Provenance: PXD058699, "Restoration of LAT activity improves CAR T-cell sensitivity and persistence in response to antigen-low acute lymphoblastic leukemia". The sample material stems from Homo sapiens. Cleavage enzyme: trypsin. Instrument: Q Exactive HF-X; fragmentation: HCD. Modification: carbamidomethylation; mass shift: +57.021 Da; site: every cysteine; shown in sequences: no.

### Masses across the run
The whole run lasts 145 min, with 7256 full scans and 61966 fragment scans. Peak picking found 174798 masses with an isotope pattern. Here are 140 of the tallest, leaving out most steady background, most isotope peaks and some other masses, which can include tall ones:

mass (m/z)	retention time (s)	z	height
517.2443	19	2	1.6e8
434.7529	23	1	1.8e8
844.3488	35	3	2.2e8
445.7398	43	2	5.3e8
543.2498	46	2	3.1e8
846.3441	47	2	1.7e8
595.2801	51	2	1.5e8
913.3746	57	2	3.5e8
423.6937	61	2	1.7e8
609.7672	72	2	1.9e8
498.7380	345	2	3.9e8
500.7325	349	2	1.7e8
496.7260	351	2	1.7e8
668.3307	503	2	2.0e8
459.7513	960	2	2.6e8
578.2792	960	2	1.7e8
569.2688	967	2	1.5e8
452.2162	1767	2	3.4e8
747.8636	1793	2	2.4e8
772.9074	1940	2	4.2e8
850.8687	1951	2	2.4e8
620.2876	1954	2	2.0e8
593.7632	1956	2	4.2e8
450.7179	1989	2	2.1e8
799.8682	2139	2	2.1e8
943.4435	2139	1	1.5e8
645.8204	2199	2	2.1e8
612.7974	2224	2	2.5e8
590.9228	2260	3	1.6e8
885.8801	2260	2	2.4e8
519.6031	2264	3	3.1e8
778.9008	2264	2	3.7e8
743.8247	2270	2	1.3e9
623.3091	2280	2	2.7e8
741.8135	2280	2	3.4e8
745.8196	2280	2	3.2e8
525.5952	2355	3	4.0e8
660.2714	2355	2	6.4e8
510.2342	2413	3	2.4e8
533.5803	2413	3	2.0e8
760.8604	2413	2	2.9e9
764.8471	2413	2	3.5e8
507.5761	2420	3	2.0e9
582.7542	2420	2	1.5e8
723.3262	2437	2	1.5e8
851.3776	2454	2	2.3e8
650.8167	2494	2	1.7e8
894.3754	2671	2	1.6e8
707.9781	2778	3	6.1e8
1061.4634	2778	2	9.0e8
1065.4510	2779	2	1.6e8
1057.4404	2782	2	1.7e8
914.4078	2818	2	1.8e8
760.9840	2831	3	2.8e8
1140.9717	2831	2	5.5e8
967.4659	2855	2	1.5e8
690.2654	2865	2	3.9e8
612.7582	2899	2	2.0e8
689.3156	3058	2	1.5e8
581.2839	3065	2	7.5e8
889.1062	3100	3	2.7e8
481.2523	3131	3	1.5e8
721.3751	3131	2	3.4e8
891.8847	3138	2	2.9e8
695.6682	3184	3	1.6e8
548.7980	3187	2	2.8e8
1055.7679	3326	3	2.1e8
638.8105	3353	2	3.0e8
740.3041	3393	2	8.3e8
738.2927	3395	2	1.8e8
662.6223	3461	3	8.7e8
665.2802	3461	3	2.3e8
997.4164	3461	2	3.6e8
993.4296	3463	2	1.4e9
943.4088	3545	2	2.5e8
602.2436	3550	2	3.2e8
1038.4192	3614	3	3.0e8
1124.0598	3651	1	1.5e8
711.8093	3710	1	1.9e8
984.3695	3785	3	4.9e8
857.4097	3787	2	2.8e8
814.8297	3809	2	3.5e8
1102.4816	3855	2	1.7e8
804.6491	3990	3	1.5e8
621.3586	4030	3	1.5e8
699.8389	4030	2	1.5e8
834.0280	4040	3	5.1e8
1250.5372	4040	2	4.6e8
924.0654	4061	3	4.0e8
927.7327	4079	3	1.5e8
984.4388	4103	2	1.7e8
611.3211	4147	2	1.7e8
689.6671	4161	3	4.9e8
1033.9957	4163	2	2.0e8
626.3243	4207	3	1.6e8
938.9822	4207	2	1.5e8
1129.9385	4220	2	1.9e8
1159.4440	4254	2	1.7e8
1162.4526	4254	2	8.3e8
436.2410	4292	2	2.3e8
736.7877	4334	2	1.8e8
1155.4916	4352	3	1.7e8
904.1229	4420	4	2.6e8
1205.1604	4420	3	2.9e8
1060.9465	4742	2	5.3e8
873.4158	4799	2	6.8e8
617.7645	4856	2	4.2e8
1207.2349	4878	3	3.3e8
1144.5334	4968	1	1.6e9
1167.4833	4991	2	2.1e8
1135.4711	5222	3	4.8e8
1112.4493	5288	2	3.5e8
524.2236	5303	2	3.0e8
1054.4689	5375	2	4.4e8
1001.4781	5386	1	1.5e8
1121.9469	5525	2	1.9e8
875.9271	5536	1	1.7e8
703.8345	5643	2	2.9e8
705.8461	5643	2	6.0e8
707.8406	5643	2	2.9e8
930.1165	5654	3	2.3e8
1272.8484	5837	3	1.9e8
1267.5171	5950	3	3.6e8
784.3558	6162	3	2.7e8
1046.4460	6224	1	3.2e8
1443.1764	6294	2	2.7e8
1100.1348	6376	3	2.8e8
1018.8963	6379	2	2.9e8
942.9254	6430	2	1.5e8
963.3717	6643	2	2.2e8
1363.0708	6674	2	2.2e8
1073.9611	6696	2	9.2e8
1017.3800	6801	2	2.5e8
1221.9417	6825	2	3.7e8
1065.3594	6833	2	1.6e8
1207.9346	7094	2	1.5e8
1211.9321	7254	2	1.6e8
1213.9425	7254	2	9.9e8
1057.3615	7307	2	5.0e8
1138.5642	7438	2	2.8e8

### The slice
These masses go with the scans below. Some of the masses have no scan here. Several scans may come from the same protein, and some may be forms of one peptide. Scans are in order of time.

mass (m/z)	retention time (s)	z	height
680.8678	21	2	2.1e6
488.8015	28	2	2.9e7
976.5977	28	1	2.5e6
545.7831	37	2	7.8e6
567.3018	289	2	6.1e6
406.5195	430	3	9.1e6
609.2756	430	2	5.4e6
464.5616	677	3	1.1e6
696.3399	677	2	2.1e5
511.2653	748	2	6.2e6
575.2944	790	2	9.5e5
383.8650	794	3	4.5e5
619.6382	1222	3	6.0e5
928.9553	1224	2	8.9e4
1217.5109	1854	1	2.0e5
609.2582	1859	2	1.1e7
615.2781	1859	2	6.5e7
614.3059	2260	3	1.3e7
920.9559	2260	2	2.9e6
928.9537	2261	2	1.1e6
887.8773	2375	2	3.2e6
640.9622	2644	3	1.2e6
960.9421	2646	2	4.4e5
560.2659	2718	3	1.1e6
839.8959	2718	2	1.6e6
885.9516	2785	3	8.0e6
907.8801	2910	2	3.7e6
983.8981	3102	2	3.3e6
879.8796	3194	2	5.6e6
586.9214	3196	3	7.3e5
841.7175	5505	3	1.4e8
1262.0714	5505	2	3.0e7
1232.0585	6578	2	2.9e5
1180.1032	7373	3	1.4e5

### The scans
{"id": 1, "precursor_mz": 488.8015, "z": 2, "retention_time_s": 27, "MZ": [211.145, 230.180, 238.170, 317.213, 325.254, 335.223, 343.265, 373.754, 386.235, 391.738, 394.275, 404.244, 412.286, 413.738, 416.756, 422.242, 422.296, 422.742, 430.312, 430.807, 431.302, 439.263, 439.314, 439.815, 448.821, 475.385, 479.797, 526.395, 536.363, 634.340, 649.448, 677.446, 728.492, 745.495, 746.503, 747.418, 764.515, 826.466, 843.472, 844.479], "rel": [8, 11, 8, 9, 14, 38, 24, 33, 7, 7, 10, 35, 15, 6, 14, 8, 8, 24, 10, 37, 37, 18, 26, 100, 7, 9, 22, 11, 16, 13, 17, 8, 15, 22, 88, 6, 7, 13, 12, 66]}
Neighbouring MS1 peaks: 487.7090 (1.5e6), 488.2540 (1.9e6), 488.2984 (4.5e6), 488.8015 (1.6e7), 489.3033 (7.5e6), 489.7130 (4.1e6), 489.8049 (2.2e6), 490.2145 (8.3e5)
Suggested sequence: K(+4.03)PIK(+4.03)S(+79.97)PSK(+4.03)
Posterior probability: 99%
Could also be: nothing close
Source protein: Serine/threonine-protein kinase PRP4 homolog (PRP4K, Q13523)
Annotated peaks:
ion	m/z
internal-PI	211.15
b2+	230.18
y2+	238.17
y3-H2O+	317.21
b3-H2O+	325.25
y3+	335.22
b3+	343.27
y7-H3PO4++	373.75
y4-H3PO4+	404.24
b7++	413.74
y7++	422.74
precursor-H3PO4++	439.82
b4+	475.39
precursor-H2O++	479.80
y5-H3PO4+	536.36
y5+	634.34
y6-H3PO4+	649.45
b7-H3PO4+	728.49
y7-H3PO4+	746.50
b7+	826.47
y7+	844.48

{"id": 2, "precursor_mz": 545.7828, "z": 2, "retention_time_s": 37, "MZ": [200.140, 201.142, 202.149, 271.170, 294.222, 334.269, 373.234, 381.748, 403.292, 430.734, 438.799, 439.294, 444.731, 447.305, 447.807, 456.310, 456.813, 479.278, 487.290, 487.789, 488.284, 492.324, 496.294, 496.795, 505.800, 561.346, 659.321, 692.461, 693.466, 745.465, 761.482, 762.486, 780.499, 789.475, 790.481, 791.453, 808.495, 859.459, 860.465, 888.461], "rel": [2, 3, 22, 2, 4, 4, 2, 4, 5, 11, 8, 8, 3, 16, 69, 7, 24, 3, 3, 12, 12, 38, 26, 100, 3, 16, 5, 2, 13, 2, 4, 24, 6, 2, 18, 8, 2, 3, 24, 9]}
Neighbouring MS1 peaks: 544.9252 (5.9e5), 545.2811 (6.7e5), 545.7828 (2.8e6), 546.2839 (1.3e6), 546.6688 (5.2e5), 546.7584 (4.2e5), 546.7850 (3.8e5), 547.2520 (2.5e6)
Suggested sequence: K(+4.03)S(+79.97)K(+4.03)S(+79.97)PTLR(+6.02)
Posterior probability: 99%
Could also be: nothing close
Source protein: Serine/threonine-protein kinase PRP4 homolog (PRP4K, Q13523)
Annotated peaks:
ion	m/z
b2-H3PO4+	202.15
y2+	294.22
b3-H3PO4+	334.27
y7-H3PO4++	430.73
y4+	492.32
precursor-H3PO4++	496.80
y5-H3PO4+	561.35
y5+	659.32
y6-H3PO4+	693.47
y6+	791.45
y7-H3PO4+	860.47

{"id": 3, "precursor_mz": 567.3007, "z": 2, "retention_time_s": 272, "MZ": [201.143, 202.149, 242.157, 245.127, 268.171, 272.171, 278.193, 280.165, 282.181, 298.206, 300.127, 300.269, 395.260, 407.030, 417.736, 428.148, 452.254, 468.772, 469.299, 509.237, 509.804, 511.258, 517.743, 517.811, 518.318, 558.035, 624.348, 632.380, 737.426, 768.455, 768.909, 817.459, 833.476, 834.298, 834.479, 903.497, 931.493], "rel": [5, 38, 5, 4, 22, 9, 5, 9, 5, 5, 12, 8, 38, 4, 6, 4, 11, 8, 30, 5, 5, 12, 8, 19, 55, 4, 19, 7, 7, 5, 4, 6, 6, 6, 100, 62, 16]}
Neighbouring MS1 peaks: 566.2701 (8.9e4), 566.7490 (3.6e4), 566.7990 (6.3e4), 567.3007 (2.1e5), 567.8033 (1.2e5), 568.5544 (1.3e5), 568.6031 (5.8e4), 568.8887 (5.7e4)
Suggested sequence: K(+4.03)S(+79.97)PIINESR(+6.02)
Posterior probability: 99%
Could also be: nothing close
Source protein: Serine/threonine-protein kinase PRP4 homolog (PRP4K, Q13523)
Annotated peaks:
ion	m/z
b2-H3PO4+	202.15
y2+	268.17
b2+	300.13
y7++	417.74
y8-H3PO4++	452.25
y4+	511.26
precursor-H3PO4++	518.32
y5+	624.35
y6+	737.43
b7-H3PO4+	768.46
y7-NH3+	817.46
y7+	834.48
y8-H3PO4+	903.50

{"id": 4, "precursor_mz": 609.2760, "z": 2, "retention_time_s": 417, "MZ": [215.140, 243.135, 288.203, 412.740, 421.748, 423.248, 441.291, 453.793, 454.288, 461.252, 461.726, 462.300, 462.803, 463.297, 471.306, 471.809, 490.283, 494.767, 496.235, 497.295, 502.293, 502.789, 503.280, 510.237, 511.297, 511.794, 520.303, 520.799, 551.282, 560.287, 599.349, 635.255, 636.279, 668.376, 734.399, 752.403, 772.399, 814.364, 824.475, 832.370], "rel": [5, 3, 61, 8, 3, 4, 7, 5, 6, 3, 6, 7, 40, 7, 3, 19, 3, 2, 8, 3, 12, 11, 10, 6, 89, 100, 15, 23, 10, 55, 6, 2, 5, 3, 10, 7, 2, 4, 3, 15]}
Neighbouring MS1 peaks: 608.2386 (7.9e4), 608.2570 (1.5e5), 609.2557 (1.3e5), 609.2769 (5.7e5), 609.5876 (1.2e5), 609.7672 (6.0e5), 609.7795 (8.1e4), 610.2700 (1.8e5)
Suggested sequence: KS(+79.97)RS(+79.97)PVDLR
Posterior probability: 99%
Could also be: nothing close
Source protein: Serine/threonine-protein kinase PRP4 homolog (PRP4K, Q13523)
Annotated peaks:
ion	m/z
y4-NH3++	243.14
y2+	288.20
y7-H3PO4++	412.74
y7++	461.73
y8-H3PO4++	496.24
y4+	502.29
precursor-H3PO4++	560.29
y5+	599.35
y6-H3PO4+	668.38
y7-H3PO4+	824.48
b7-H3PO4+	832.37

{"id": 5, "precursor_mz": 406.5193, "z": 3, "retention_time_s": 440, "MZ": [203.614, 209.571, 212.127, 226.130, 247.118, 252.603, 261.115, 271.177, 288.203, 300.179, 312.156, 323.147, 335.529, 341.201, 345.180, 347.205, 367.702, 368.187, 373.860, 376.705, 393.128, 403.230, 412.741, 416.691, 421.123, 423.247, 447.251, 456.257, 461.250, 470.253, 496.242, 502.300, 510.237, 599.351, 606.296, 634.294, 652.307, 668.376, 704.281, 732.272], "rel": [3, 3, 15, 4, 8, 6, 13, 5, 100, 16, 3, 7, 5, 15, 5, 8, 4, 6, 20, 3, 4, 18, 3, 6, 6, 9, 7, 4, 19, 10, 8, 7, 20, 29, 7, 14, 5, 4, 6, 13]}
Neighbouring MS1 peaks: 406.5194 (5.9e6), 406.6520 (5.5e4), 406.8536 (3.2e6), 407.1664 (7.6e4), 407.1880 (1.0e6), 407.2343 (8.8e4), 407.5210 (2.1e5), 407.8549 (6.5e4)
Same neutral mass as scan 4, at another charge and at about the same time. Recurring here: that scan's y2+, y4+ and y5+.
Suggested sequence: KS(+79.97)RS(+79.97)PVDLR
Posterior probability: 99%
Could also be: nothing close
Source protein: Serine/threonine-protein kinase PRP4 homolog (PRP4K, Q13523)
Annotated peaks:
ion	m/z
b4-H3PO4++	261.12
y2-NH3+	271.18
y2+	288.20
y5++	300.18
internal-PVD	312.16
precursor-H3PO4+++	373.86
y3+	403.23
y7-H3PO4++	412.74
b7-H3PO4++	416.69
y8-H3PO4++	496.24
y4+	502.30
y5+	599.35
y6-H3PO4+	668.38

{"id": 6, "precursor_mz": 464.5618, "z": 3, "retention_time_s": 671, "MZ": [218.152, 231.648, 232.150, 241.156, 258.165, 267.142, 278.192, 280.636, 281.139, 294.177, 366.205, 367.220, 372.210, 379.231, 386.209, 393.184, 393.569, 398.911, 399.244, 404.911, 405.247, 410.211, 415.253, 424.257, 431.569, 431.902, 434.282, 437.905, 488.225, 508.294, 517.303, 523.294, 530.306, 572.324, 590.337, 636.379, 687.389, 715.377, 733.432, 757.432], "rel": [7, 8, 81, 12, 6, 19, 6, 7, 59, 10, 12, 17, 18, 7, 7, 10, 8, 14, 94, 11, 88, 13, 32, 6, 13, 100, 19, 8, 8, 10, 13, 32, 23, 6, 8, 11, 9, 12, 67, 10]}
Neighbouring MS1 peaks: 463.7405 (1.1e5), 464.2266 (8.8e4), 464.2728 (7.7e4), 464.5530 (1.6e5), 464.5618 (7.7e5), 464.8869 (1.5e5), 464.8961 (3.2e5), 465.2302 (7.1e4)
Suggested sequence: R(+6.02)S(+79.97)R(+6.02)S(+79.97)PLLNDR(+6.02)
Posterior probability: 99%
Could also be: nothing close
Source protein: Serine/threonine-protein kinase PRP4 homolog (PRP4K, Q13523)
Annotated peaks:
ion	m/z
b2-H3PO4+	232.15
b4-H3PO4++	281.14
y6++	367.22
b6-H3PO4++	386.21
y3-NH3+	393.18
y3+	410.21
precursor-H3PO4+++	431.90
y4+	523.29
y5+	636.38
y6+	733.43

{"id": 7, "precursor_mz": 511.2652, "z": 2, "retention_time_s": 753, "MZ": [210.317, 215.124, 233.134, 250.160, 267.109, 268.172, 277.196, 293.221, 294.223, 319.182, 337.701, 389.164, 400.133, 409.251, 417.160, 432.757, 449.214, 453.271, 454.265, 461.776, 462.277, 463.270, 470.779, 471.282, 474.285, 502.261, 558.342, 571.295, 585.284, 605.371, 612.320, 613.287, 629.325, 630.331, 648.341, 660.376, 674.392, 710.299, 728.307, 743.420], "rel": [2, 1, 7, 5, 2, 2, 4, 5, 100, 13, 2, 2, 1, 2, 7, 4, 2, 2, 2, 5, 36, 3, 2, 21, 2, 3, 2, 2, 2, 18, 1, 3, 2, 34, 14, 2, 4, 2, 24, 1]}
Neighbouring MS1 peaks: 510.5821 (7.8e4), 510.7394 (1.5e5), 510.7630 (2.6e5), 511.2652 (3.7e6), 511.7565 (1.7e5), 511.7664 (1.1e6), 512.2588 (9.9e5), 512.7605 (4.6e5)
Suggested sequence: SR(+6.02)S(+79.97)PVDLR(+6.02)
Posterior probability: 99%
Could also be: nothing close
Source protein: Serine/threonine-protein kinase PRP4 homolog (PRP4K, Q13523)
Annotated peaks:
ion	m/z
b2-NH3+	233.13
b2+	250.16
y2-NH3+	277.20
y2+	294.22
b3-H3PO4+	319.18
y6-H3PO4++	337.70
a3+	389.16
b3-NH3+	400.13
y3+	409.25
b3+	417.16
precursor-H3PO4++	462.28
precursor-H2O++	502.26
a5+	585.28
y5+	605.37
b5+	613.29
b6-H3PO4+	630.33
y6-H3PO4+	674.39
b6-H2O+	710.30
b6+	728.31
b7-H3PO4+	743.42

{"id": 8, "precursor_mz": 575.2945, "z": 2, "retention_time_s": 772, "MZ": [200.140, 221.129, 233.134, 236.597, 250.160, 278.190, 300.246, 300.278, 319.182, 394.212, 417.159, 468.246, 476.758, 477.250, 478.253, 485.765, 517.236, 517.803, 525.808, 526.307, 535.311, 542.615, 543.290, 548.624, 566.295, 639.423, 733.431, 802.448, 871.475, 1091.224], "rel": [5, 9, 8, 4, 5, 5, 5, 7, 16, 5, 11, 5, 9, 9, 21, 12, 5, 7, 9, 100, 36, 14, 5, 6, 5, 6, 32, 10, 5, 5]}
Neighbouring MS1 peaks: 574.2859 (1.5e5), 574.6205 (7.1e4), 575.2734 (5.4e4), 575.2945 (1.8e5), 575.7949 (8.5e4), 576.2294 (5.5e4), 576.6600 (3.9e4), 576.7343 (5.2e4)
Suggested sequence: SR(+6.02)S(+79.97)PLLNDR(+6.02)
Posterior probability: 65%
Could also be: nothing close
Source protein: Serine/threonine-protein kinase PRP4 homolog (PRP4K, Q13523), if the peptide is right
Annotated peaks:
ion	m/z
b2-NH3+	233.13
b2+	250.16
b3-H3PO4+	319.18
b3+	417.16
precursor-H3PO4++	526.31
precursor-H2O++	566.30
y6+	733.43
y7-H3PO4+	802.45
b8-H3PO4+	871.48

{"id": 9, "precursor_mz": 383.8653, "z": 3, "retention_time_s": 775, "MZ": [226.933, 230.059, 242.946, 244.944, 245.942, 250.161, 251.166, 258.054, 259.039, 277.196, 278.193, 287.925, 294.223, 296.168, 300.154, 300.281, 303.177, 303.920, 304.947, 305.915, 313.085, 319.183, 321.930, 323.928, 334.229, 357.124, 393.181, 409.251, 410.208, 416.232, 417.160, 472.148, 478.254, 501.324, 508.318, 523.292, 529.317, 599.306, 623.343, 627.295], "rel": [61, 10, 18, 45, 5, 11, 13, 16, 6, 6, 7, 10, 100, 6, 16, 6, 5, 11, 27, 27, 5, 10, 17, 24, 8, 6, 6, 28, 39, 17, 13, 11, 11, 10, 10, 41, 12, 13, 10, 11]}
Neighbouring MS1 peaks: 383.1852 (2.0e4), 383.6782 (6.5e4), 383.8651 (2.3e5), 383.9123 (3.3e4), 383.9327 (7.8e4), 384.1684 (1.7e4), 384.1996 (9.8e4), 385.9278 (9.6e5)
Suggested sequence: SR(+6.02)S(+79.97)PLLNDR(+6.02)
Posterior probability: 95%
Could also be: nothing close
Source protein: Serine/threonine-protein kinase PRP4 homolog (PRP4K, Q13523)
Annotated peaks:
ion	m/z
b2+	250.16
y2+	296.17
b3-H3PO4+	319.18
y3-NH3+	393.18
y3+	410.21
b4-H3PO4+	416.23
b3+	417.16
y4+	523.29
b5-H3PO4+	529.32
b5+	627.30

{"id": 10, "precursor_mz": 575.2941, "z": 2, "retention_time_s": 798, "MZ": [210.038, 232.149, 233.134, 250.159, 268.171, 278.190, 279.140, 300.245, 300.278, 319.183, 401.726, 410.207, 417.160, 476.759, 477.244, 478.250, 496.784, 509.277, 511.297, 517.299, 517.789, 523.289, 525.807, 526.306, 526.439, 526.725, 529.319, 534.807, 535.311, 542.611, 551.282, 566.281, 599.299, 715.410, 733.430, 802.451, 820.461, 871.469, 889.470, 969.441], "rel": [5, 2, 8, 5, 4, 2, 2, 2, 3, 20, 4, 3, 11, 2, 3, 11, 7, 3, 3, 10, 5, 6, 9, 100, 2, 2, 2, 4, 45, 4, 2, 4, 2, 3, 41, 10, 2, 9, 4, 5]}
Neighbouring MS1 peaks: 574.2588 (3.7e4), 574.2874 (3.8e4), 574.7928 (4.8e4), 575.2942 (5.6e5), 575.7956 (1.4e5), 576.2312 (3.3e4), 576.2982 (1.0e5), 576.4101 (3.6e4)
The same neutral mass as scan 9, at another charge and at about the same time. Recurring here: that scan's b2+, b3+, y3+ and y4+.
Suggested sequence: SR(+6.02)S(+79.97)PLLNDR(+6.02)
Posterior probability: 99%
Could also be: nothing close
Source protein: Serine/threonine-protein kinase PRP4 homolog (PRP4K, Q13523)
Annotated peaks:
ion	m/z
b2-H2O+	232.15
b2-NH3+	233.13
b2+	250.16
y2-NH3+	279.14
b3-H3PO4+	319.18
y7-H3PO4++	401.73
y3+	410.21
b3+	417.16
y4+	523.29
precursor-H3PO4++	526.31
b5-H3PO4+	529.32
precursor-H2O++	566.28
y6-H2O+	715.41
y6+	733.43
y7-H3PO4+	802.45
b8-H3PO4+	871.47
b8+	969.44

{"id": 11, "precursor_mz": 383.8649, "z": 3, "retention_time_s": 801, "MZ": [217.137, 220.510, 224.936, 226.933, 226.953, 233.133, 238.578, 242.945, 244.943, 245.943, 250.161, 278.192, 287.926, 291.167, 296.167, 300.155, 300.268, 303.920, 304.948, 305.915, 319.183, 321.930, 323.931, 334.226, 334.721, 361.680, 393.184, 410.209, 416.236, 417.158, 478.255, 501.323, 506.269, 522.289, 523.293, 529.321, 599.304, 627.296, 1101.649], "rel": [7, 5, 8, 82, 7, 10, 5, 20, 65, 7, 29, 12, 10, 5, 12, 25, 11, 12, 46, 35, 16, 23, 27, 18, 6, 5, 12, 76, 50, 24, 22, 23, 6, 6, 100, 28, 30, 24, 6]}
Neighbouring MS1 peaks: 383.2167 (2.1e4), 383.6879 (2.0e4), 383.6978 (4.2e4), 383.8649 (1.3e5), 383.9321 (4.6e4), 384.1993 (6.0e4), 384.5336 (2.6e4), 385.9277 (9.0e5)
Same neutral mass as scan 10, in a different charge state and at about the same time. Shared peaks include that scan's b2+, b3+, y3+ and y4+.
Suggested sequence: SR(+6.02)S(+79.97)PLLNDR(+6.02)
Posterior probability: 99%
Could also be: nothing close
Source protein: Serine/threonine-protein kinase PRP4 homolog (PRP4K, Q13523)
Annotated peaks:
ion	m/z
b2-NH3+	233.13
b2+	250.16
y2+	296.17
b3-H3PO4+	319.18
y3-NH3+	393.18
y3+	410.21
b4-H3PO4+	416.24
b3+	417.16
y4-NH3+	506.27
y4+	523.29
b5-H3PO4+	529.32
a5+	599.30
b5+	627.30

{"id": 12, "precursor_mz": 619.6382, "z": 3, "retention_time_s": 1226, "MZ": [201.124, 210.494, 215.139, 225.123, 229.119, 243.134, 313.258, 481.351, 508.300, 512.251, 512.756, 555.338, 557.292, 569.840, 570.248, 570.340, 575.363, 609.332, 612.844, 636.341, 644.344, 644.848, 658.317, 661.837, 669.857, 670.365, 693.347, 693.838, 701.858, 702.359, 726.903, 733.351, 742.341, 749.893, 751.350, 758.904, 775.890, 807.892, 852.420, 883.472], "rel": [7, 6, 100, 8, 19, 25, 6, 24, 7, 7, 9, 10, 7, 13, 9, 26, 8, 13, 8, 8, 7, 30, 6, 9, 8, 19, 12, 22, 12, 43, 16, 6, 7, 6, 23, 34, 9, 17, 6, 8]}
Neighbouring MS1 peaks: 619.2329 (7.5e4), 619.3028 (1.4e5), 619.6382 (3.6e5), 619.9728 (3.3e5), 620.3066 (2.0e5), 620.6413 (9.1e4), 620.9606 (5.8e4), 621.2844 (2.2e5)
Suggested sequence: EIIDASDK(+4.03)EGM(+15.99)S(+79.97)PAK(+4.03)R(+6.02)
Posterior probability: 99%
Could also be: nothing close
Source protein: Serine/threonine-protein kinase PRP4 homolog (PRP4K, Q13523)
Annotated peaks:
ion	m/z
internal-ID-CO	201.12
a2+	215.14
b2-H2O+	225.12
internal-ID	229.12
b2+	243.13
y2+	313.26
y4+	481.35
y9-H3PO4++	508.30
y9++	557.29
y11-H3PO4++	609.33
y12-H3PO4++	644.85
y11++	658.32
y12-CH4SO++	661.84
y12++	693.84
y13-H3PO4++	702.36
y13-H2O++	742.34
y13++	751.35
y14-H3PO4++	758.90
y14-CH4SO++	775.89
y14++	807.89
y8-H3PO4+	883.47

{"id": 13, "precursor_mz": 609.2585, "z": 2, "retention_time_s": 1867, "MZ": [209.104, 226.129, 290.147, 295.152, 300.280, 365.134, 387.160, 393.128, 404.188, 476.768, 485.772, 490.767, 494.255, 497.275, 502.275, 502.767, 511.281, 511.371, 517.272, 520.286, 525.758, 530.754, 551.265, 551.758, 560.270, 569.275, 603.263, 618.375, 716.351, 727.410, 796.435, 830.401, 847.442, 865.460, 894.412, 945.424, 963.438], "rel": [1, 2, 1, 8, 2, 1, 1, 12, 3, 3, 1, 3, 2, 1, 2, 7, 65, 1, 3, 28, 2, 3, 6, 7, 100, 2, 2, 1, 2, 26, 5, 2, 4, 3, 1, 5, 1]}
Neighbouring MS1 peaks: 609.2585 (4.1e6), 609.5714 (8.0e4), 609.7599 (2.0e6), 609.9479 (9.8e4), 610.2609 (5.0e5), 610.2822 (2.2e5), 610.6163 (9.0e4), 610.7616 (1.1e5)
Suggested sequence: S(+79.97)RS(+79.97)PLLNDR
Posterior probability: 99%
Could also be: nothing close
Source protein: Serine/threonine-protein kinase PRP4 homolog (PRP4K, Q13523)
Annotated peaks:
ion	m/z
b2-H3PO4+	226.13
y2+	290.15
y3-NH3+	387.16
b3-H3PO4+	393.13
y3+	404.19
y8-H3PO4++	476.77
y4+	517.27
y8++	525.76
precursor-H3PO4++	560.27
b5-H3PO4+	603.26
b6-H3PO4+	716.35
y6+	727.41
y7-H3PO4+	796.44
b7-H3PO4+	830.40
y7+	894.41
b8-H3PO4+	945.42

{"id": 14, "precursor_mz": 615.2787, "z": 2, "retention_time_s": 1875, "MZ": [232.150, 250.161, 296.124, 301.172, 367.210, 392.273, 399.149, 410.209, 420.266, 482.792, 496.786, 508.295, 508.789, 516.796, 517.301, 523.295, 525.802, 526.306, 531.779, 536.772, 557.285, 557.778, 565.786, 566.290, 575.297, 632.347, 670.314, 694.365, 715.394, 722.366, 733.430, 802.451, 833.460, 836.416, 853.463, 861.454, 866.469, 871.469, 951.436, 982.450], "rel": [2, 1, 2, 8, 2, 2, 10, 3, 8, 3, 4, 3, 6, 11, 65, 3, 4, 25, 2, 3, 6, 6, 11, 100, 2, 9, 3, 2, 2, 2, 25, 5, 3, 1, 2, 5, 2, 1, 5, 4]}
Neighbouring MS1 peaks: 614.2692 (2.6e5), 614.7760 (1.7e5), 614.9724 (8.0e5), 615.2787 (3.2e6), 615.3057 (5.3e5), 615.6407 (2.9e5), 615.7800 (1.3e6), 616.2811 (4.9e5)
Against scan 10, this peptide measures about 79.97 Da heavier. The peaks in common include scan 10's y3+, y4+ and y6+.
Suggested sequence: S(+79.97)R(+6.02)S(+79.97)PLLNDR(+6.02)
Posterior probability: 99%
Could also be: nothing close
Source protein: Serine/threonine-protein kinase PRP4 homolog (PRP4K, Q13523)
Annotated peaks:
ion	m/z
b2-H3PO4+	232.15
b3-H3PO4+	399.15
y3+	410.21
y8-H3PO4++	482.79
y4+	523.30
y8++	531.78
precursor-H3PO4++	566.29
b6-H3PO4+	722.37
y6+	733.43
y7-H3PO4+	802.45
b7-H3PO4+	836.42
b8-H3PO4+	951.44

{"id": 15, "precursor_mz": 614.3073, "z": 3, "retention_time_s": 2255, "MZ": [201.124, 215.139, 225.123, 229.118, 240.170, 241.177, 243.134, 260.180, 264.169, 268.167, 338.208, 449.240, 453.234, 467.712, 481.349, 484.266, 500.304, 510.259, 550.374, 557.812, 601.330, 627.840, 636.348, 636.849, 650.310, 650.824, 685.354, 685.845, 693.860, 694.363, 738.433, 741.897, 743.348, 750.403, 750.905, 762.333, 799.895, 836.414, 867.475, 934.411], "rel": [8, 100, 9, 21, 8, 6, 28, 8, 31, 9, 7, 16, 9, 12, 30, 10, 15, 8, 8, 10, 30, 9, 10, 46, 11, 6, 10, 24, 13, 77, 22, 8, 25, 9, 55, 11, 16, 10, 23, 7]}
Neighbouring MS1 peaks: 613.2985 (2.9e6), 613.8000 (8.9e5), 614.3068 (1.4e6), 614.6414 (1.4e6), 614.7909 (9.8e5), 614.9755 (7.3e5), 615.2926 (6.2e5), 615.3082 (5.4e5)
Against scan 12, this peptide measures about 15.99 Da lighter. Shared peaks include scan 12's b2+ and y4+. Moved by the same mass, divided by the ion's charge: that scan's y11++ to 650.31, y12++ to 685.85, y13++ to 743.35, y14++ to 799.90.
Suggested sequence: EIIDASDK(+4.03)EGMS(+79.97)PAK(+4.03)R(+6.02)
Posterior probability: 99%
Could also be: nothing close
Source protein: Serine/threonine-protein kinase PRP4 homolog (PRP4K, Q13523)
Annotated peaks:
ion	m/z
internal-ID-CO	201.12
a2+	215.14
b2-H2O+	225.12
internal-ID	229.12
y4++	241.18
b2+	243.13
b3-H2O+	338.21
b4-H2O+	453.23
y4+	481.35
y9-H3PO4++	500.30
y5-H3PO4+	550.37
y10-H3PO4++	557.81
y11-H3PO4++	601.33
y12-H3PO4++	636.85
y11++	650.31
y12++	685.85
y13-H3PO4++	694.36
y7-H3PO4+	738.43
y13++	743.35
y14-H3PO4++	750.91
y14++	799.90
y7+	836.41
y8-H3PO4+	867.48

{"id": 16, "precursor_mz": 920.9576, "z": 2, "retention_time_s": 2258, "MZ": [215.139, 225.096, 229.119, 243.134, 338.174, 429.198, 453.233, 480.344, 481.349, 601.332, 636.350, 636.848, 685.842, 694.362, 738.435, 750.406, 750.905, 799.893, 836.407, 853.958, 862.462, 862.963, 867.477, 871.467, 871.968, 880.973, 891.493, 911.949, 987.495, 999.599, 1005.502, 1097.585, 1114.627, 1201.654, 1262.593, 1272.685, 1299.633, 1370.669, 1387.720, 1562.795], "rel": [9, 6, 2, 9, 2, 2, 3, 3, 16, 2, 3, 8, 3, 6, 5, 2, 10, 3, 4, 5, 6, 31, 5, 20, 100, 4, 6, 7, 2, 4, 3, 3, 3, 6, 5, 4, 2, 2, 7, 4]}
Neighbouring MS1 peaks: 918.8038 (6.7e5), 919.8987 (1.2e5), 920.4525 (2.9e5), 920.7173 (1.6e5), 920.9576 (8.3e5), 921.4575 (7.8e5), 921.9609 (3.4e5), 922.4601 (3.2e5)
The same neutral mass as scan 15, at another charge and at about the same time. Recurring here: that scan's b2+, y4+, y7+, y12++ and y14++.
Suggested sequence: EIIDASDK(+4.03)EGMS(+79.97)PAK(+4.03)R(+6.02)
Posterior probability: 99%
Could also be: nothing close
Source protein: Serine/threonine-protein kinase PRP4 homolog (PRP4K, Q13523)
Annotated peaks:
ion	m/z
a2+	215.14
internal-ID	229.12
b2+	243.13
b4-H2O+	453.23
y4+	481.35
y11-H3PO4++	601.33
y12-H3PO4++	636.85
y12++	685.84
y13-H3PO4++	694.36
y7-H3PO4+	738.44
y14-H3PO4++	750.91
y14++	799.89
y7+	836.41
y8-H3PO4+	867.48
precursor-H3PO4++	871.97
precursor-H2O++	911.95
b9-H2O+	987.50
y9-H3PO4+	999.60
b9+	1005.50
y10-H3PO4+	1114.63
y11-H3PO4+	1201.65
b12-H3PO4+	1262.59
y12-H3PO4+	1272.69
y11+	1299.63
y12+	1370.67
y13-H3PO4+	1387.72
b15-H3PO4+	1562.80

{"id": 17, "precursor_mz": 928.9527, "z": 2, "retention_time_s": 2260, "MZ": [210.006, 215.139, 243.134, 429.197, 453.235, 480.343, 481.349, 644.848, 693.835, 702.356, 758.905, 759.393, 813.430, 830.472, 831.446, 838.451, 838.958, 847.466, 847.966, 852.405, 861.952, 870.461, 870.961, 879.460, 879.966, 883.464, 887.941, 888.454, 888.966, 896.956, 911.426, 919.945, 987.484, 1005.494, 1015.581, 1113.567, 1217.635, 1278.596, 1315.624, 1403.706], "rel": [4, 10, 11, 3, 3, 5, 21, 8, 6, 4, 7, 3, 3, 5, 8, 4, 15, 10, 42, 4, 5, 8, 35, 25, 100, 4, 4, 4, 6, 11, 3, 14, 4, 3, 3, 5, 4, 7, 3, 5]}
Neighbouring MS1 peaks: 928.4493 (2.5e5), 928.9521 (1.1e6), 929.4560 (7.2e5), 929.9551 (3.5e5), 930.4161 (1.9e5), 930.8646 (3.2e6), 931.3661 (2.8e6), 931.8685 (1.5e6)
Same neutral mass as scan 12, at another charge, but 17 min later. The peaks in common include scan 12's b2+, y4+ and y12++.
Suggested sequence: EIIDASDK(+4.03)EGM(+15.99)S(+79.97)PAK(+4.03)R(+6.02)
Posterior probability: 99%
Could also be: nothing close
Source protein: Serine/threonine-protein kinase PRP4 homolog (PRP4K, Q13523)
Annotated peaks:
ion	m/z
a2+	215.14
b2+	243.13
b4-H2O+	453.24
y4+	481.35
y12-H3PO4++	644.85
y12++	693.84
y13-H3PO4++	702.36
y14-H3PO4++	758.91
y7+	852.41
precursor-H3PO4++	879.97
y8-H3PO4+	883.46
precursor-CH4SO++	896.96
precursor-H2O++	919.95
b9-H2O+	987.48
y9-H3PO4+	1015.58
y9+	1113.57
y11+	1315.62
y13-H3PO4+	1403.71

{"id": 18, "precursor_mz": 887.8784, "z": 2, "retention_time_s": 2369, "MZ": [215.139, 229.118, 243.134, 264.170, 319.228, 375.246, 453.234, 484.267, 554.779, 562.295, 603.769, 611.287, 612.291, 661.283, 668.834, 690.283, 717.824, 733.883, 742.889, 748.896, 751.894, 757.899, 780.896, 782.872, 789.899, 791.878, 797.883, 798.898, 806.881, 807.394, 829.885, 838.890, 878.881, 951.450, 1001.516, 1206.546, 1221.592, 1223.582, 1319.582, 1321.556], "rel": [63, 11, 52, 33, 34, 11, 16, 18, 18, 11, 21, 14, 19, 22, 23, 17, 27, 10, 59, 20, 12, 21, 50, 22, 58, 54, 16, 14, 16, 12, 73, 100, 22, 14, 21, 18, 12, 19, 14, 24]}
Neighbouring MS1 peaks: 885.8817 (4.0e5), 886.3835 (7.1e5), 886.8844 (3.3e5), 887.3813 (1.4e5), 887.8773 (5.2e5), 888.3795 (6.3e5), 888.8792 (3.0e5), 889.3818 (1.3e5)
Suggested sequence: EIIDAS(+79.97)DK(+4.03)EGM(+15.99)S(+79.97)PAK(+4.03)
Posterior probability: 90%
Could also be: nothing close
Source protein: Serine/threonine-protein kinase PRP4 homolog (PRP4K, Q13523)
Annotated peaks:
ion	m/z
a2+	215.14
b2+	243.13
y3+	319.23
b4-H2O+	453.23
y11-H3PO4++	603.77
y12-H3PO4++	661.28
y6+	690.28
y13-H3PO4++	717.82
precursor-H3PO4++	838.89
precursor-H2O++	878.88
y8+	951.45
y11-H3PO4+	1206.55
y12-H3PO4+	1321.56

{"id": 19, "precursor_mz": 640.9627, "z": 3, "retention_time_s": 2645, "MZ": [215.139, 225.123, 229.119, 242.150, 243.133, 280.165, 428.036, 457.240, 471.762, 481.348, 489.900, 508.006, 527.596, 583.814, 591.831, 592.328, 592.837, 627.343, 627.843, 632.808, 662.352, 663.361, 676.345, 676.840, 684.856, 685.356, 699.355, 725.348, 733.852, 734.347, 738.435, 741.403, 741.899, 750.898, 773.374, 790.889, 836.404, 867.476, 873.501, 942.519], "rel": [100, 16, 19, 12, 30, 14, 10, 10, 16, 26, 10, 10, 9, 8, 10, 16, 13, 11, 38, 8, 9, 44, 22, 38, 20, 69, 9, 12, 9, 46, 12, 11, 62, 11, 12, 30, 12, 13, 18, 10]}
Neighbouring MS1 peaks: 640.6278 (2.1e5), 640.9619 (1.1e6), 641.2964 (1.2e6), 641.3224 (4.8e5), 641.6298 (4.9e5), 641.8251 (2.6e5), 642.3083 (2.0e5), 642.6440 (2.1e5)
Compared with scan 16, the neutral mass is about 79.97 Da heavier. Recurring here: scan 16's b2+, y4+ and y7+.
Suggested sequence: EIIDAS(+79.97)DK(+4.03)EGMS(+79.97)PAK(+4.03)R(+6.02)
Posterior probability: 90%
Could also be: nothing close
Source protein: Serine/threonine-protein kinase PRP4 homolog (PRP4K, Q13523)
Annotated peaks:
ion	m/z
a2+	215.14
b2-H2O+	225.12
b2+	243.13
y4+	481.35
y12-H3PO4++	676.84
y13-H3PO4++	734.35
y7-H3PO4+	738.44
y14-H3PO4++	790.89
y7+	836.40
y8-H3PO4+	867.48

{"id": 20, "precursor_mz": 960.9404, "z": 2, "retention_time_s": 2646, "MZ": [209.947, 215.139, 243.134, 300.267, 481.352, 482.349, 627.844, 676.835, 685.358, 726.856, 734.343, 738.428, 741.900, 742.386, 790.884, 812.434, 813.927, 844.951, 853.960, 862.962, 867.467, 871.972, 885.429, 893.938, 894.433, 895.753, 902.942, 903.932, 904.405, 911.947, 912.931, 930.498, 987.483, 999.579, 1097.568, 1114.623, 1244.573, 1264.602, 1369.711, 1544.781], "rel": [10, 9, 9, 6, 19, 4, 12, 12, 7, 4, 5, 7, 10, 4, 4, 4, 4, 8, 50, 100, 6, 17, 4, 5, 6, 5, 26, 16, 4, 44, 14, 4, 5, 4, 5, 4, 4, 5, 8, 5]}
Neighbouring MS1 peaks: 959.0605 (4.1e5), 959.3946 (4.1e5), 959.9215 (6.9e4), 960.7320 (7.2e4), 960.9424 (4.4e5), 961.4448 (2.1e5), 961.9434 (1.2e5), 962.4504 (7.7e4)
Suggested sequence: EIIDAS(+79.97)DK(+4.03)EGMS(+79.97)PAK(+4.03)R(+6.02)
Posterior probability: 99%
Could also be: nothing close
Source protein: Serine/threonine-protein kinase PRP4 homolog (PRP4K, Q13523)
Annotated peaks:
ion	m/z
a2+	215.14
b2+	243.13
y4+	481.35
y12-H3PO4++	676.84
y13-H3PO4++	734.34
y7-H3PO4+	738.43
y14-H3PO4++	790.88
y8-H3PO4+	867.47
precursor-H3PO4++	911.95
b9-H3PO4+	987.48
y9-H3PO4+	999.58
y9+	1097.57
y10-H3PO4+	1114.62

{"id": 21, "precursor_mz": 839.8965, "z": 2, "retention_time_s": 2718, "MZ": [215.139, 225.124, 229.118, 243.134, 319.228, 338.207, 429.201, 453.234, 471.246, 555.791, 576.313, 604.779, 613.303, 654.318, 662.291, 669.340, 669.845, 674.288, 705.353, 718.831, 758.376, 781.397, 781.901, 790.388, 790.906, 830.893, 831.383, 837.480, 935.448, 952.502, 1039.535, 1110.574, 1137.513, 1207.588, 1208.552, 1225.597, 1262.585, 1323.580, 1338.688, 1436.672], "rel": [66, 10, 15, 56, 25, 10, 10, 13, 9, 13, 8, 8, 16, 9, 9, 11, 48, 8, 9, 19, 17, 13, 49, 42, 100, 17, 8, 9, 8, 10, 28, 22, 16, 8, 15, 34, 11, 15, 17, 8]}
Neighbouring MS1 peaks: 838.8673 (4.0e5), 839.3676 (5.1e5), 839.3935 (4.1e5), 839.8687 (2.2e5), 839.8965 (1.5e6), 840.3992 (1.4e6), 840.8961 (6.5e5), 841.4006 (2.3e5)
Against scan 15, this peptide measures about 162.12 Da lighter. The peaks in common include that scan's b2+. Shifted by that mass, divided by the ion's charge: that scan's y4+ to 319.23 (y3+ here), y7+ to 674.29 (y6+ here), y12++ to 604.78 (y11++ here), y13++ to 662.29 (y12++ here), y14++ to 718.83 (y13++ here).
Suggested sequence: EIIDASDK(+4.03)EGMS(+79.97)PAK(+4.03)
Posterior probability: 99%
Could also be: nothing close
Source protein: Serine/threonine-protein kinase PRP4 homolog (PRP4K, Q13523)
Annotated peaks:
ion	m/z
a2+	215.14
b2-H2O+	225.12
internal-ID	229.12
b2+	243.13
y3+	319.23
b3-H2O+	338.21
b4-H2O+	453.23
b4+	471.25
y11-H3PO4++	555.79
y6-H3PO4+	576.31
y11++	604.78
y12-H3PO4++	613.30
y12++	662.29
y13-H3PO4++	669.85
y6+	674.29
y7-H3PO4+	705.35
y13++	718.83
precursor-H3PO4++	790.91
precursor-H2O++	830.89
precursor-NH3++	831.38
y8-H3PO4+	837.48
y8+	935.45
y9-H3PO4+	952.50
y10-H3PO4+	1039.54
y11-H3PO4+	1110.57
y10+	1137.51
y11+	1208.55
y12-H3PO4+	1225.60
b12-H3PO4+	1262.59
y12+	1323.58
y13-H3PO4+	1338.69
y13+	1436.67

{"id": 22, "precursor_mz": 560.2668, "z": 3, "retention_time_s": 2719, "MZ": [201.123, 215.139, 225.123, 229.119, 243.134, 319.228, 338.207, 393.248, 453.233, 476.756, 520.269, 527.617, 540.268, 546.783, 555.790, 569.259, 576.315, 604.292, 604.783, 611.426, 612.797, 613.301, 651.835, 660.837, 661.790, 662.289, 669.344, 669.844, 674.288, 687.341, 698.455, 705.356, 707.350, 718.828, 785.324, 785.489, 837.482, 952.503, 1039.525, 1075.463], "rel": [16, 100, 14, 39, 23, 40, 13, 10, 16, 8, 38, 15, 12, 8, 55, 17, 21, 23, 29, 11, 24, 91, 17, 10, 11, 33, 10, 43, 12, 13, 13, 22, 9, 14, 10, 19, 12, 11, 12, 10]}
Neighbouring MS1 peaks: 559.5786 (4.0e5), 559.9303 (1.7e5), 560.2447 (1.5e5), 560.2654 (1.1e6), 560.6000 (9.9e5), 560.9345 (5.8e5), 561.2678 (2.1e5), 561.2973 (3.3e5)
Same neutral mass as scan 21, at another charge and at about the same time. The peaks in common include that scan's b2+, y3+, y6+, y11++, y12++ and y13++.
Suggested sequence: EIIDASDK(+4.03)EGMS(+79.97)PAK(+4.03)
Posterior probability: 99%
Could also be: nothing close
Source protein: Serine/threonine-protein kinase PRP4 homolog (PRP4K, Q13523)
Annotated peaks:
ion	m/z
internal-ID-CO	201.12
a2+	215.14
b2-H2O+	225.12
internal-ID	229.12
b2+	243.13
y3+	319.23
b3-H2O+	338.21
b4-H2O+	453.23
y9-H3PO4++	476.76
y10-H3PO4++	520.27
y11-H3PO4++	555.79
y10++	569.26
y6-H3PO4+	576.32
y11++	604.78
y12-H3PO4++	613.30
y12++	662.29
y13-H3PO4++	669.84
y6+	674.29
y7-H3PO4+	705.36
y13++	718.83
y7-H2O+	785.32
y8-H3PO4+	837.48
y9-H3PO4+	952.50
y10-H3PO4+	1039.53

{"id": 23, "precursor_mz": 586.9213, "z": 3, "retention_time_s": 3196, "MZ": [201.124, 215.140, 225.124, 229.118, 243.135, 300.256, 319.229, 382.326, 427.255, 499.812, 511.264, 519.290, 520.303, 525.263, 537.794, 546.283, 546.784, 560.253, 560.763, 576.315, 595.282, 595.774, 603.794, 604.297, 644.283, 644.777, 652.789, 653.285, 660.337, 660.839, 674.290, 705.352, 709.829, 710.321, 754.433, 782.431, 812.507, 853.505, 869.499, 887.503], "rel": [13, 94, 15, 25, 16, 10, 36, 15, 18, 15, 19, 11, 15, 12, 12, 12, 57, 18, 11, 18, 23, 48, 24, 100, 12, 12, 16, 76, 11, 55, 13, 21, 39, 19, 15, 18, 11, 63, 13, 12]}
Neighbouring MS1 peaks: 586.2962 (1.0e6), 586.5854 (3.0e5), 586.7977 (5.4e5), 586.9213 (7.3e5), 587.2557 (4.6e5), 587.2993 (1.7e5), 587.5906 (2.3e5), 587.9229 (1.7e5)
Compared with scan 22, the neutral mass is about 79.96 Da heavier. The peaks in common include that scan's b2+, y3+ and y6+.
Suggested sequence: EIIDAS(+79.97)DK(+4.03)EGMS(+79.97)PAK(+4.03)
Posterior probability: 99%
Could also be: nothing close
Source protein: Serine/threonine-protein kinase PRP4 homolog (PRP4K, Q13523)
Annotated peaks:
ion	m/z
a2+	215.14
b2-H2O+	225.12
b2+	243.14
y3+	319.23
y5-H3PO4+	519.29
y10-H3PO4++	560.25
y6-H3PO4+	576.32
y11-H3PO4++	595.77
y12-H3PO4++	653.29
y6+	674.29
y7-H3PO4+	705.35
y13-H3PO4++	709.83

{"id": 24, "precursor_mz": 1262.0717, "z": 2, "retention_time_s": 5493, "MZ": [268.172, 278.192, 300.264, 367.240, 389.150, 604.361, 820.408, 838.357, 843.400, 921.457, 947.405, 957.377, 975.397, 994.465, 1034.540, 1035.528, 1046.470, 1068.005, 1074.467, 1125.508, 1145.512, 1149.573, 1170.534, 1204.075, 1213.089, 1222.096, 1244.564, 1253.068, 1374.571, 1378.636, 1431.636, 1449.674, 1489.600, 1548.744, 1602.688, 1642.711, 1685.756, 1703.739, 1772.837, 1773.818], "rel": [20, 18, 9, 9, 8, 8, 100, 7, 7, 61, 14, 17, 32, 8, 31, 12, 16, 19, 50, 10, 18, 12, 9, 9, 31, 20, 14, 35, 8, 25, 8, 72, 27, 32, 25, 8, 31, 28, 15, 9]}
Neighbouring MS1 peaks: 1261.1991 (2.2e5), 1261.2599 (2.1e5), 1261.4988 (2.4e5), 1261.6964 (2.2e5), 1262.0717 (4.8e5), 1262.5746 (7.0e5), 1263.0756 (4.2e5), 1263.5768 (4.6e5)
Suggested sequence: LCDFGSASHVADNDITPY(+79.97)LVSR(+6.02)
Posterior probability: 98%
Could also be: nothing close
Source protein: Serine/threonine-protein kinase PRP4 homolog (PRP4K, Q13523)
Annotated peaks:
ion	m/z
y2+	268.17
y3+	367.24
b3+	389.15
y6+	820.41
y14++	843.40
y7+	921.46
a9+	947.41
b9+	975.40
y18++	994.47
y8+	1034.54
a10+	1046.47
y19++	1068.01
b10+	1074.47
y20++	1125.51
b11+	1145.51
y9+	1149.57
precursor-H3PO4++	1213.09
precursor-H2O++	1253.07
b13+	1374.57
y11+	1378.64
y12+	1449.67
b14+	1489.60
y13+	1548.74
b15+	1602.69
b16+	1703.74
y15+	1772.84

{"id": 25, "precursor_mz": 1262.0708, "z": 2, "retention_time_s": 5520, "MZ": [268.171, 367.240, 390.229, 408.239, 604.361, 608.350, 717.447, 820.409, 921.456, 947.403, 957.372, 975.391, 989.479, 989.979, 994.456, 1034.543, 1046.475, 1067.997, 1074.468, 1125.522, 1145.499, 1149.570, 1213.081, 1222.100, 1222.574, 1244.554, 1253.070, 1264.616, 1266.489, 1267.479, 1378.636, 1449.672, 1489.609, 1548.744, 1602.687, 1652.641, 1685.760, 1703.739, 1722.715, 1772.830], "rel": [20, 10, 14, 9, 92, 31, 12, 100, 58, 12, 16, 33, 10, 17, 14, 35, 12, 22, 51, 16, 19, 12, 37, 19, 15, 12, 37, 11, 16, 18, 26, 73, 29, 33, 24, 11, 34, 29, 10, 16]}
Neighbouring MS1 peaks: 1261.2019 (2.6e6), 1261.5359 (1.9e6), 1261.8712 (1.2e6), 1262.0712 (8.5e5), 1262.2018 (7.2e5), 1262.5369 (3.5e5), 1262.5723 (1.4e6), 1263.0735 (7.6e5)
The same precursor as scan 24 and at about the same time. The peaks in common include scan 24's y9+, y11+, y12+, y13+, y15+, y18++, y19++ and y20++.
Suggested sequence: LCDFGSASHVADNDITPY(+79.97)LVSR(+6.02)
Posterior probability: 99%
Could also be: nothing close
Source protein: Serine/threonine-protein kinase PRP4 homolog (PRP4K, Q13523)
Annotated peaks:
ion	m/z
y2+	268.17
y3+	367.24
y6+	820.41
y7+	921.46
a9+	947.40
b9+	975.39
y18++	994.46
y8+	1034.54
a10+	1046.48
y19++	1068.00
b10+	1074.47
y20++	1125.52
b11+	1145.50
y9+	1149.57
precursor-H3PO4++	1213.08
precursor-H2O++	1253.07
y11+	1378.64
y12+	1449.67
b14+	1489.61
y13+	1548.74
b15+	1602.69
b16+	1703.74
y15+	1772.83

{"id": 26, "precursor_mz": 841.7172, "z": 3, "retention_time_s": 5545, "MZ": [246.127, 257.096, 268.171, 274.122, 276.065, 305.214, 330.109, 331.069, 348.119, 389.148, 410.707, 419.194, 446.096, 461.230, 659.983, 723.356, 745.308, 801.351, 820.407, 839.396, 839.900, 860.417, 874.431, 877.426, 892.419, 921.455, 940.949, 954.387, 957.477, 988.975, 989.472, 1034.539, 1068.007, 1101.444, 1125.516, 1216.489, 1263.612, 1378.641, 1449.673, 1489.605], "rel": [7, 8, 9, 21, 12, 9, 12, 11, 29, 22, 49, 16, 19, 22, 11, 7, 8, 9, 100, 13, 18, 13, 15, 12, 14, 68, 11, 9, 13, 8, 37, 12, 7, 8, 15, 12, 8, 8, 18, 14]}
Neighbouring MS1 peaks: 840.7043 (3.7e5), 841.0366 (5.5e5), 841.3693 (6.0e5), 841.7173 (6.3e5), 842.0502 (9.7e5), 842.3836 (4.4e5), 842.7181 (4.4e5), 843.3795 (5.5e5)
The same neutral mass as scan 24, in a different charge state. Recurring here: that scan's y2+, y6+, y7+, y8+, y11+, y12+, y19++ and y20++.
Suggested sequence: LCDFGSASHVADNDITPY(+79.97)LVSR(+6.02)
Posterior probability: 90%
Could also be: nothing close
Source protein: Serine/threonine-protein kinase PRP4 homolog (PRP4K, Q13523)
Annotated peaks:
ion	m/z
a2+	246.13
y2+	268.17
b2+	274.12
internal-CD	276.07
b3+	389.15
y6++	410.71
y7++	461.23
y5+	723.36
b14++	745.31
y6+	820.41
y7+	921.46
y8+	1034.54
y19++	1068.01
y20++	1125.52
y10+	1263.61
y11+	1378.64
y12+	1449.67
b14+	1489.61

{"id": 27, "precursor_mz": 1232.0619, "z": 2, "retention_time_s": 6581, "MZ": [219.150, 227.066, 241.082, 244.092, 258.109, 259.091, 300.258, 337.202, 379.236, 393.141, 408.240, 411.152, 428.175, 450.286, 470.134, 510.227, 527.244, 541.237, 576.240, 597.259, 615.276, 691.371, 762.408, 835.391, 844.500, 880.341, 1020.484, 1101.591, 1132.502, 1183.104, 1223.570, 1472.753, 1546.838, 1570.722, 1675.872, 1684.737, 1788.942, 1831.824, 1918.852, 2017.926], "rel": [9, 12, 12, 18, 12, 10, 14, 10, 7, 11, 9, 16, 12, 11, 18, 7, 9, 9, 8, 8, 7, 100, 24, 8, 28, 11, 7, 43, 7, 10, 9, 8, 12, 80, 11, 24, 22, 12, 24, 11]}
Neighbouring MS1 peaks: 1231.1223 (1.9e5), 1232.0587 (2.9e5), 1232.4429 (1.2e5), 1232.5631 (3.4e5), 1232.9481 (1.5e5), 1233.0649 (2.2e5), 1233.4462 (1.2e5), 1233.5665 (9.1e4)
Suggested sequence: QESTVSFNPY(+79.97)EPELAPWAADK(+4.03)
Posterior probability: 99%
Could also be: nothing close
Source protein: Tyrosine-protein kinase SYK (SYK, P43405)
Annotated peaks:
ion	m/z
b2-NH3+	241.08
b2+	258.11
y3+	337.20
y4+	408.24
b4-H2O+	428.18
internal-PY(+79.97)E	470.13
b5-H2O+	527.24
internal-PWAAD	541.24
y6+	691.37
y7+	762.41
y10+	1101.59
y13+	1570.72
y14+	1684.74
y15+	1831.82
y16+	1918.85
y17+	2017.93

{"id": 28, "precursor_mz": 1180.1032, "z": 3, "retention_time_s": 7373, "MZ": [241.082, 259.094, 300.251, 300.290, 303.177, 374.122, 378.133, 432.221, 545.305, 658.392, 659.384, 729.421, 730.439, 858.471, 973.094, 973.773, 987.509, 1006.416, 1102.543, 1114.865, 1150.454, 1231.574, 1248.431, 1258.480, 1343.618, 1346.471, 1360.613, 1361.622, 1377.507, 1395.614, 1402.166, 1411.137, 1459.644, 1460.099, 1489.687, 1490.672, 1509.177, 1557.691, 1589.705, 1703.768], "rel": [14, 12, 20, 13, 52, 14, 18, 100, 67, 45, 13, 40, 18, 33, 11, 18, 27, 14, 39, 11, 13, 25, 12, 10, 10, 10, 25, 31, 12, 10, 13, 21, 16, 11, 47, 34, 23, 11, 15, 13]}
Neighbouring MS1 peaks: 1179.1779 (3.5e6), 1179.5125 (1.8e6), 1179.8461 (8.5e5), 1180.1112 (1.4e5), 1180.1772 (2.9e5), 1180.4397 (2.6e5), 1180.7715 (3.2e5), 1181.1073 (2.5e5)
Suggested sequence: VEQES(+79.97)S(+79.97)S(+79.97)DDNLEDFDVEEEDEEALIEQR
Posterior probability: 75%
Could also be: nothing close
Source protein: Serine/threonine-protein kinase PRP4 homolog (PRP4K, Q13523), if the peptide is right
Annotated peaks:
ion	m/z
internal-EE-H2O	241.08
internal-EE	259.09
y2+	303.18
internal-EED	374.12
internal-DFD	378.13
y3+	432.22
y4+	545.31
y5+	658.39
y6+	729.42
y7+	858.47
y8+	987.51
y9+	1102.54
y10+	1231.57
y11-NH3+	1343.62
y11+	1360.61
y11+ M+1	1361.62
y12+	1489.69
y14+	1703.77

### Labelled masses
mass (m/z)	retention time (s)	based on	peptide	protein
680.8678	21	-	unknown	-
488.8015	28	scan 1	K(+4.03)PIK(+4.03)S(+79.97)PSK(+4.03)	PRP4K
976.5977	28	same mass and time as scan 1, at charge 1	K(+4.03)PIK(+4.03)S(+79.97)PSK(+4.03)	PRP4K
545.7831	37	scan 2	K(+4.03)S(+79.97)K(+4.03)S(+79.97)PTLR(+6.02)	PRP4K
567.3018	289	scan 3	K(+4.03)S(+79.97)PIINESR(+6.02)	PRP4K
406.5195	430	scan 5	KS(+79.97)RS(+79.97)PVDLR	PRP4K
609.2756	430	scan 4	KS(+79.97)RS(+79.97)PVDLR	PRP4K
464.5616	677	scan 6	R(+6.02)S(+79.97)R(+6.02)S(+79.97)PLLNDR(+6.02)	PRP4K
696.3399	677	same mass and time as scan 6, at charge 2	R(+6.02)S(+79.97)R(+6.02)S(+79.97)PLLNDR(+6.02)	PRP4K
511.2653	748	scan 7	SR(+6.02)S(+79.97)PVDLR(+6.02)	PRP4K
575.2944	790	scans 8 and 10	SR(+6.02)S(+79.97)PLLNDR(+6.02)	PRP4K
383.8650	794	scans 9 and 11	SR(+6.02)S(+79.97)PLLNDR(+6.02)	PRP4K
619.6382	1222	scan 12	EIIDASDK(+4.03)EGM(+15.99)S(+79.97)PAK(+4.03)R(+6.02)	PRP4K
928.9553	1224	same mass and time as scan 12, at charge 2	EIIDASDK(+4.03)EGM(+15.99)S(+79.97)PAK(+4.03)R(+6.02)	PRP4K
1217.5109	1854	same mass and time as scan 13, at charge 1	S(+79.97)RS(+79.97)PLLNDR	PRP4K
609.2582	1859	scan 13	S(+79.97)RS(+79.97)PLLNDR	PRP4K
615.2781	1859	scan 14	S(+79.97)R(+6.02)S(+79.97)PLLNDR(+6.02)	PRP4K
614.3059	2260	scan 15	EIIDASDK(+4.03)EGMS(+79.97)PAK(+4.03)R(+6.02)	PRP4K
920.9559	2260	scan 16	EIIDASDK(+4.03)EGMS(+79.97)PAK(+4.03)R(+6.02)	PRP4K
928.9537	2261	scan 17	EIIDASDK(+4.03)EGM(+15.99)S(+79.97)PAK(+4.03)R(+6.02)	PRP4K
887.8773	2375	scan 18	EIIDAS(+79.97)DK(+4.03)EGM(+15.99)S(+79.97)PAK(+4.03)	PRP4K
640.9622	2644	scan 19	EIIDAS(+79.97)DK(+4.03)EGMS(+79.97)PAK(+4.03)R(+6.02)	PRP4K
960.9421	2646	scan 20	EIIDAS(+79.97)DK(+4.03)EGMS(+79.97)PAK(+4.03)R(+6.02)	PRP4K
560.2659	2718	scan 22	EIIDASDK(+4.03)EGMS(+79.97)PAK(+4.03)	PRP4K
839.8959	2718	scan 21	EIIDASDK(+4.03)EGMS(+79.97)PAK(+4.03)	PRP4K
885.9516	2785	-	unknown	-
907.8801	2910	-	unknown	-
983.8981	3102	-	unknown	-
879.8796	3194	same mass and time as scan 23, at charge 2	EIIDAS(+79.97)DK(+4.03)EGMS(+79.97)PAK(+4.03)	PRP4K
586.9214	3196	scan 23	EIIDAS(+79.97)DK(+4.03)EGMS(+79.97)PAK(+4.03)	PRP4K
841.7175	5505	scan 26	LCDFGSASHVADNDITPY(+79.97)LVSR(+6.02)	PRP4K
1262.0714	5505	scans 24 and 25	LCDFGSASHVADNDITPY(+79.97)LVSR(+6.02)	PRP4K
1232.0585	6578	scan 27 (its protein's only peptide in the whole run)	QESTVSFNPY(+79.97)EPELAPWAADK(+4.03)	SYK (rests on one peptide)
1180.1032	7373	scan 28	VEQES(+79.97)S(+79.97)S(+79.97)DDNLEDFDVEEEDEEALIEQR (uncertain)	PRP4K, if the peptide is right

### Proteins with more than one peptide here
- Scans 1, 2, 3, 4, 5, 6, 7, 9, 10, 11, 12, 13, 14, 15, 16, 17, 18, 19, 20, 21, 22, 23, 24, 25 and 26: 10 peptides of Serine/threonine-protein kinase PRP4 homolog (PRP4K, Q13523). These scans cover residues 82-97, 238-245, 276-284, 291-299, 324-331, 365-374 and 832-853 of its 1007 residues. Scans 8 and 28 may belong here too.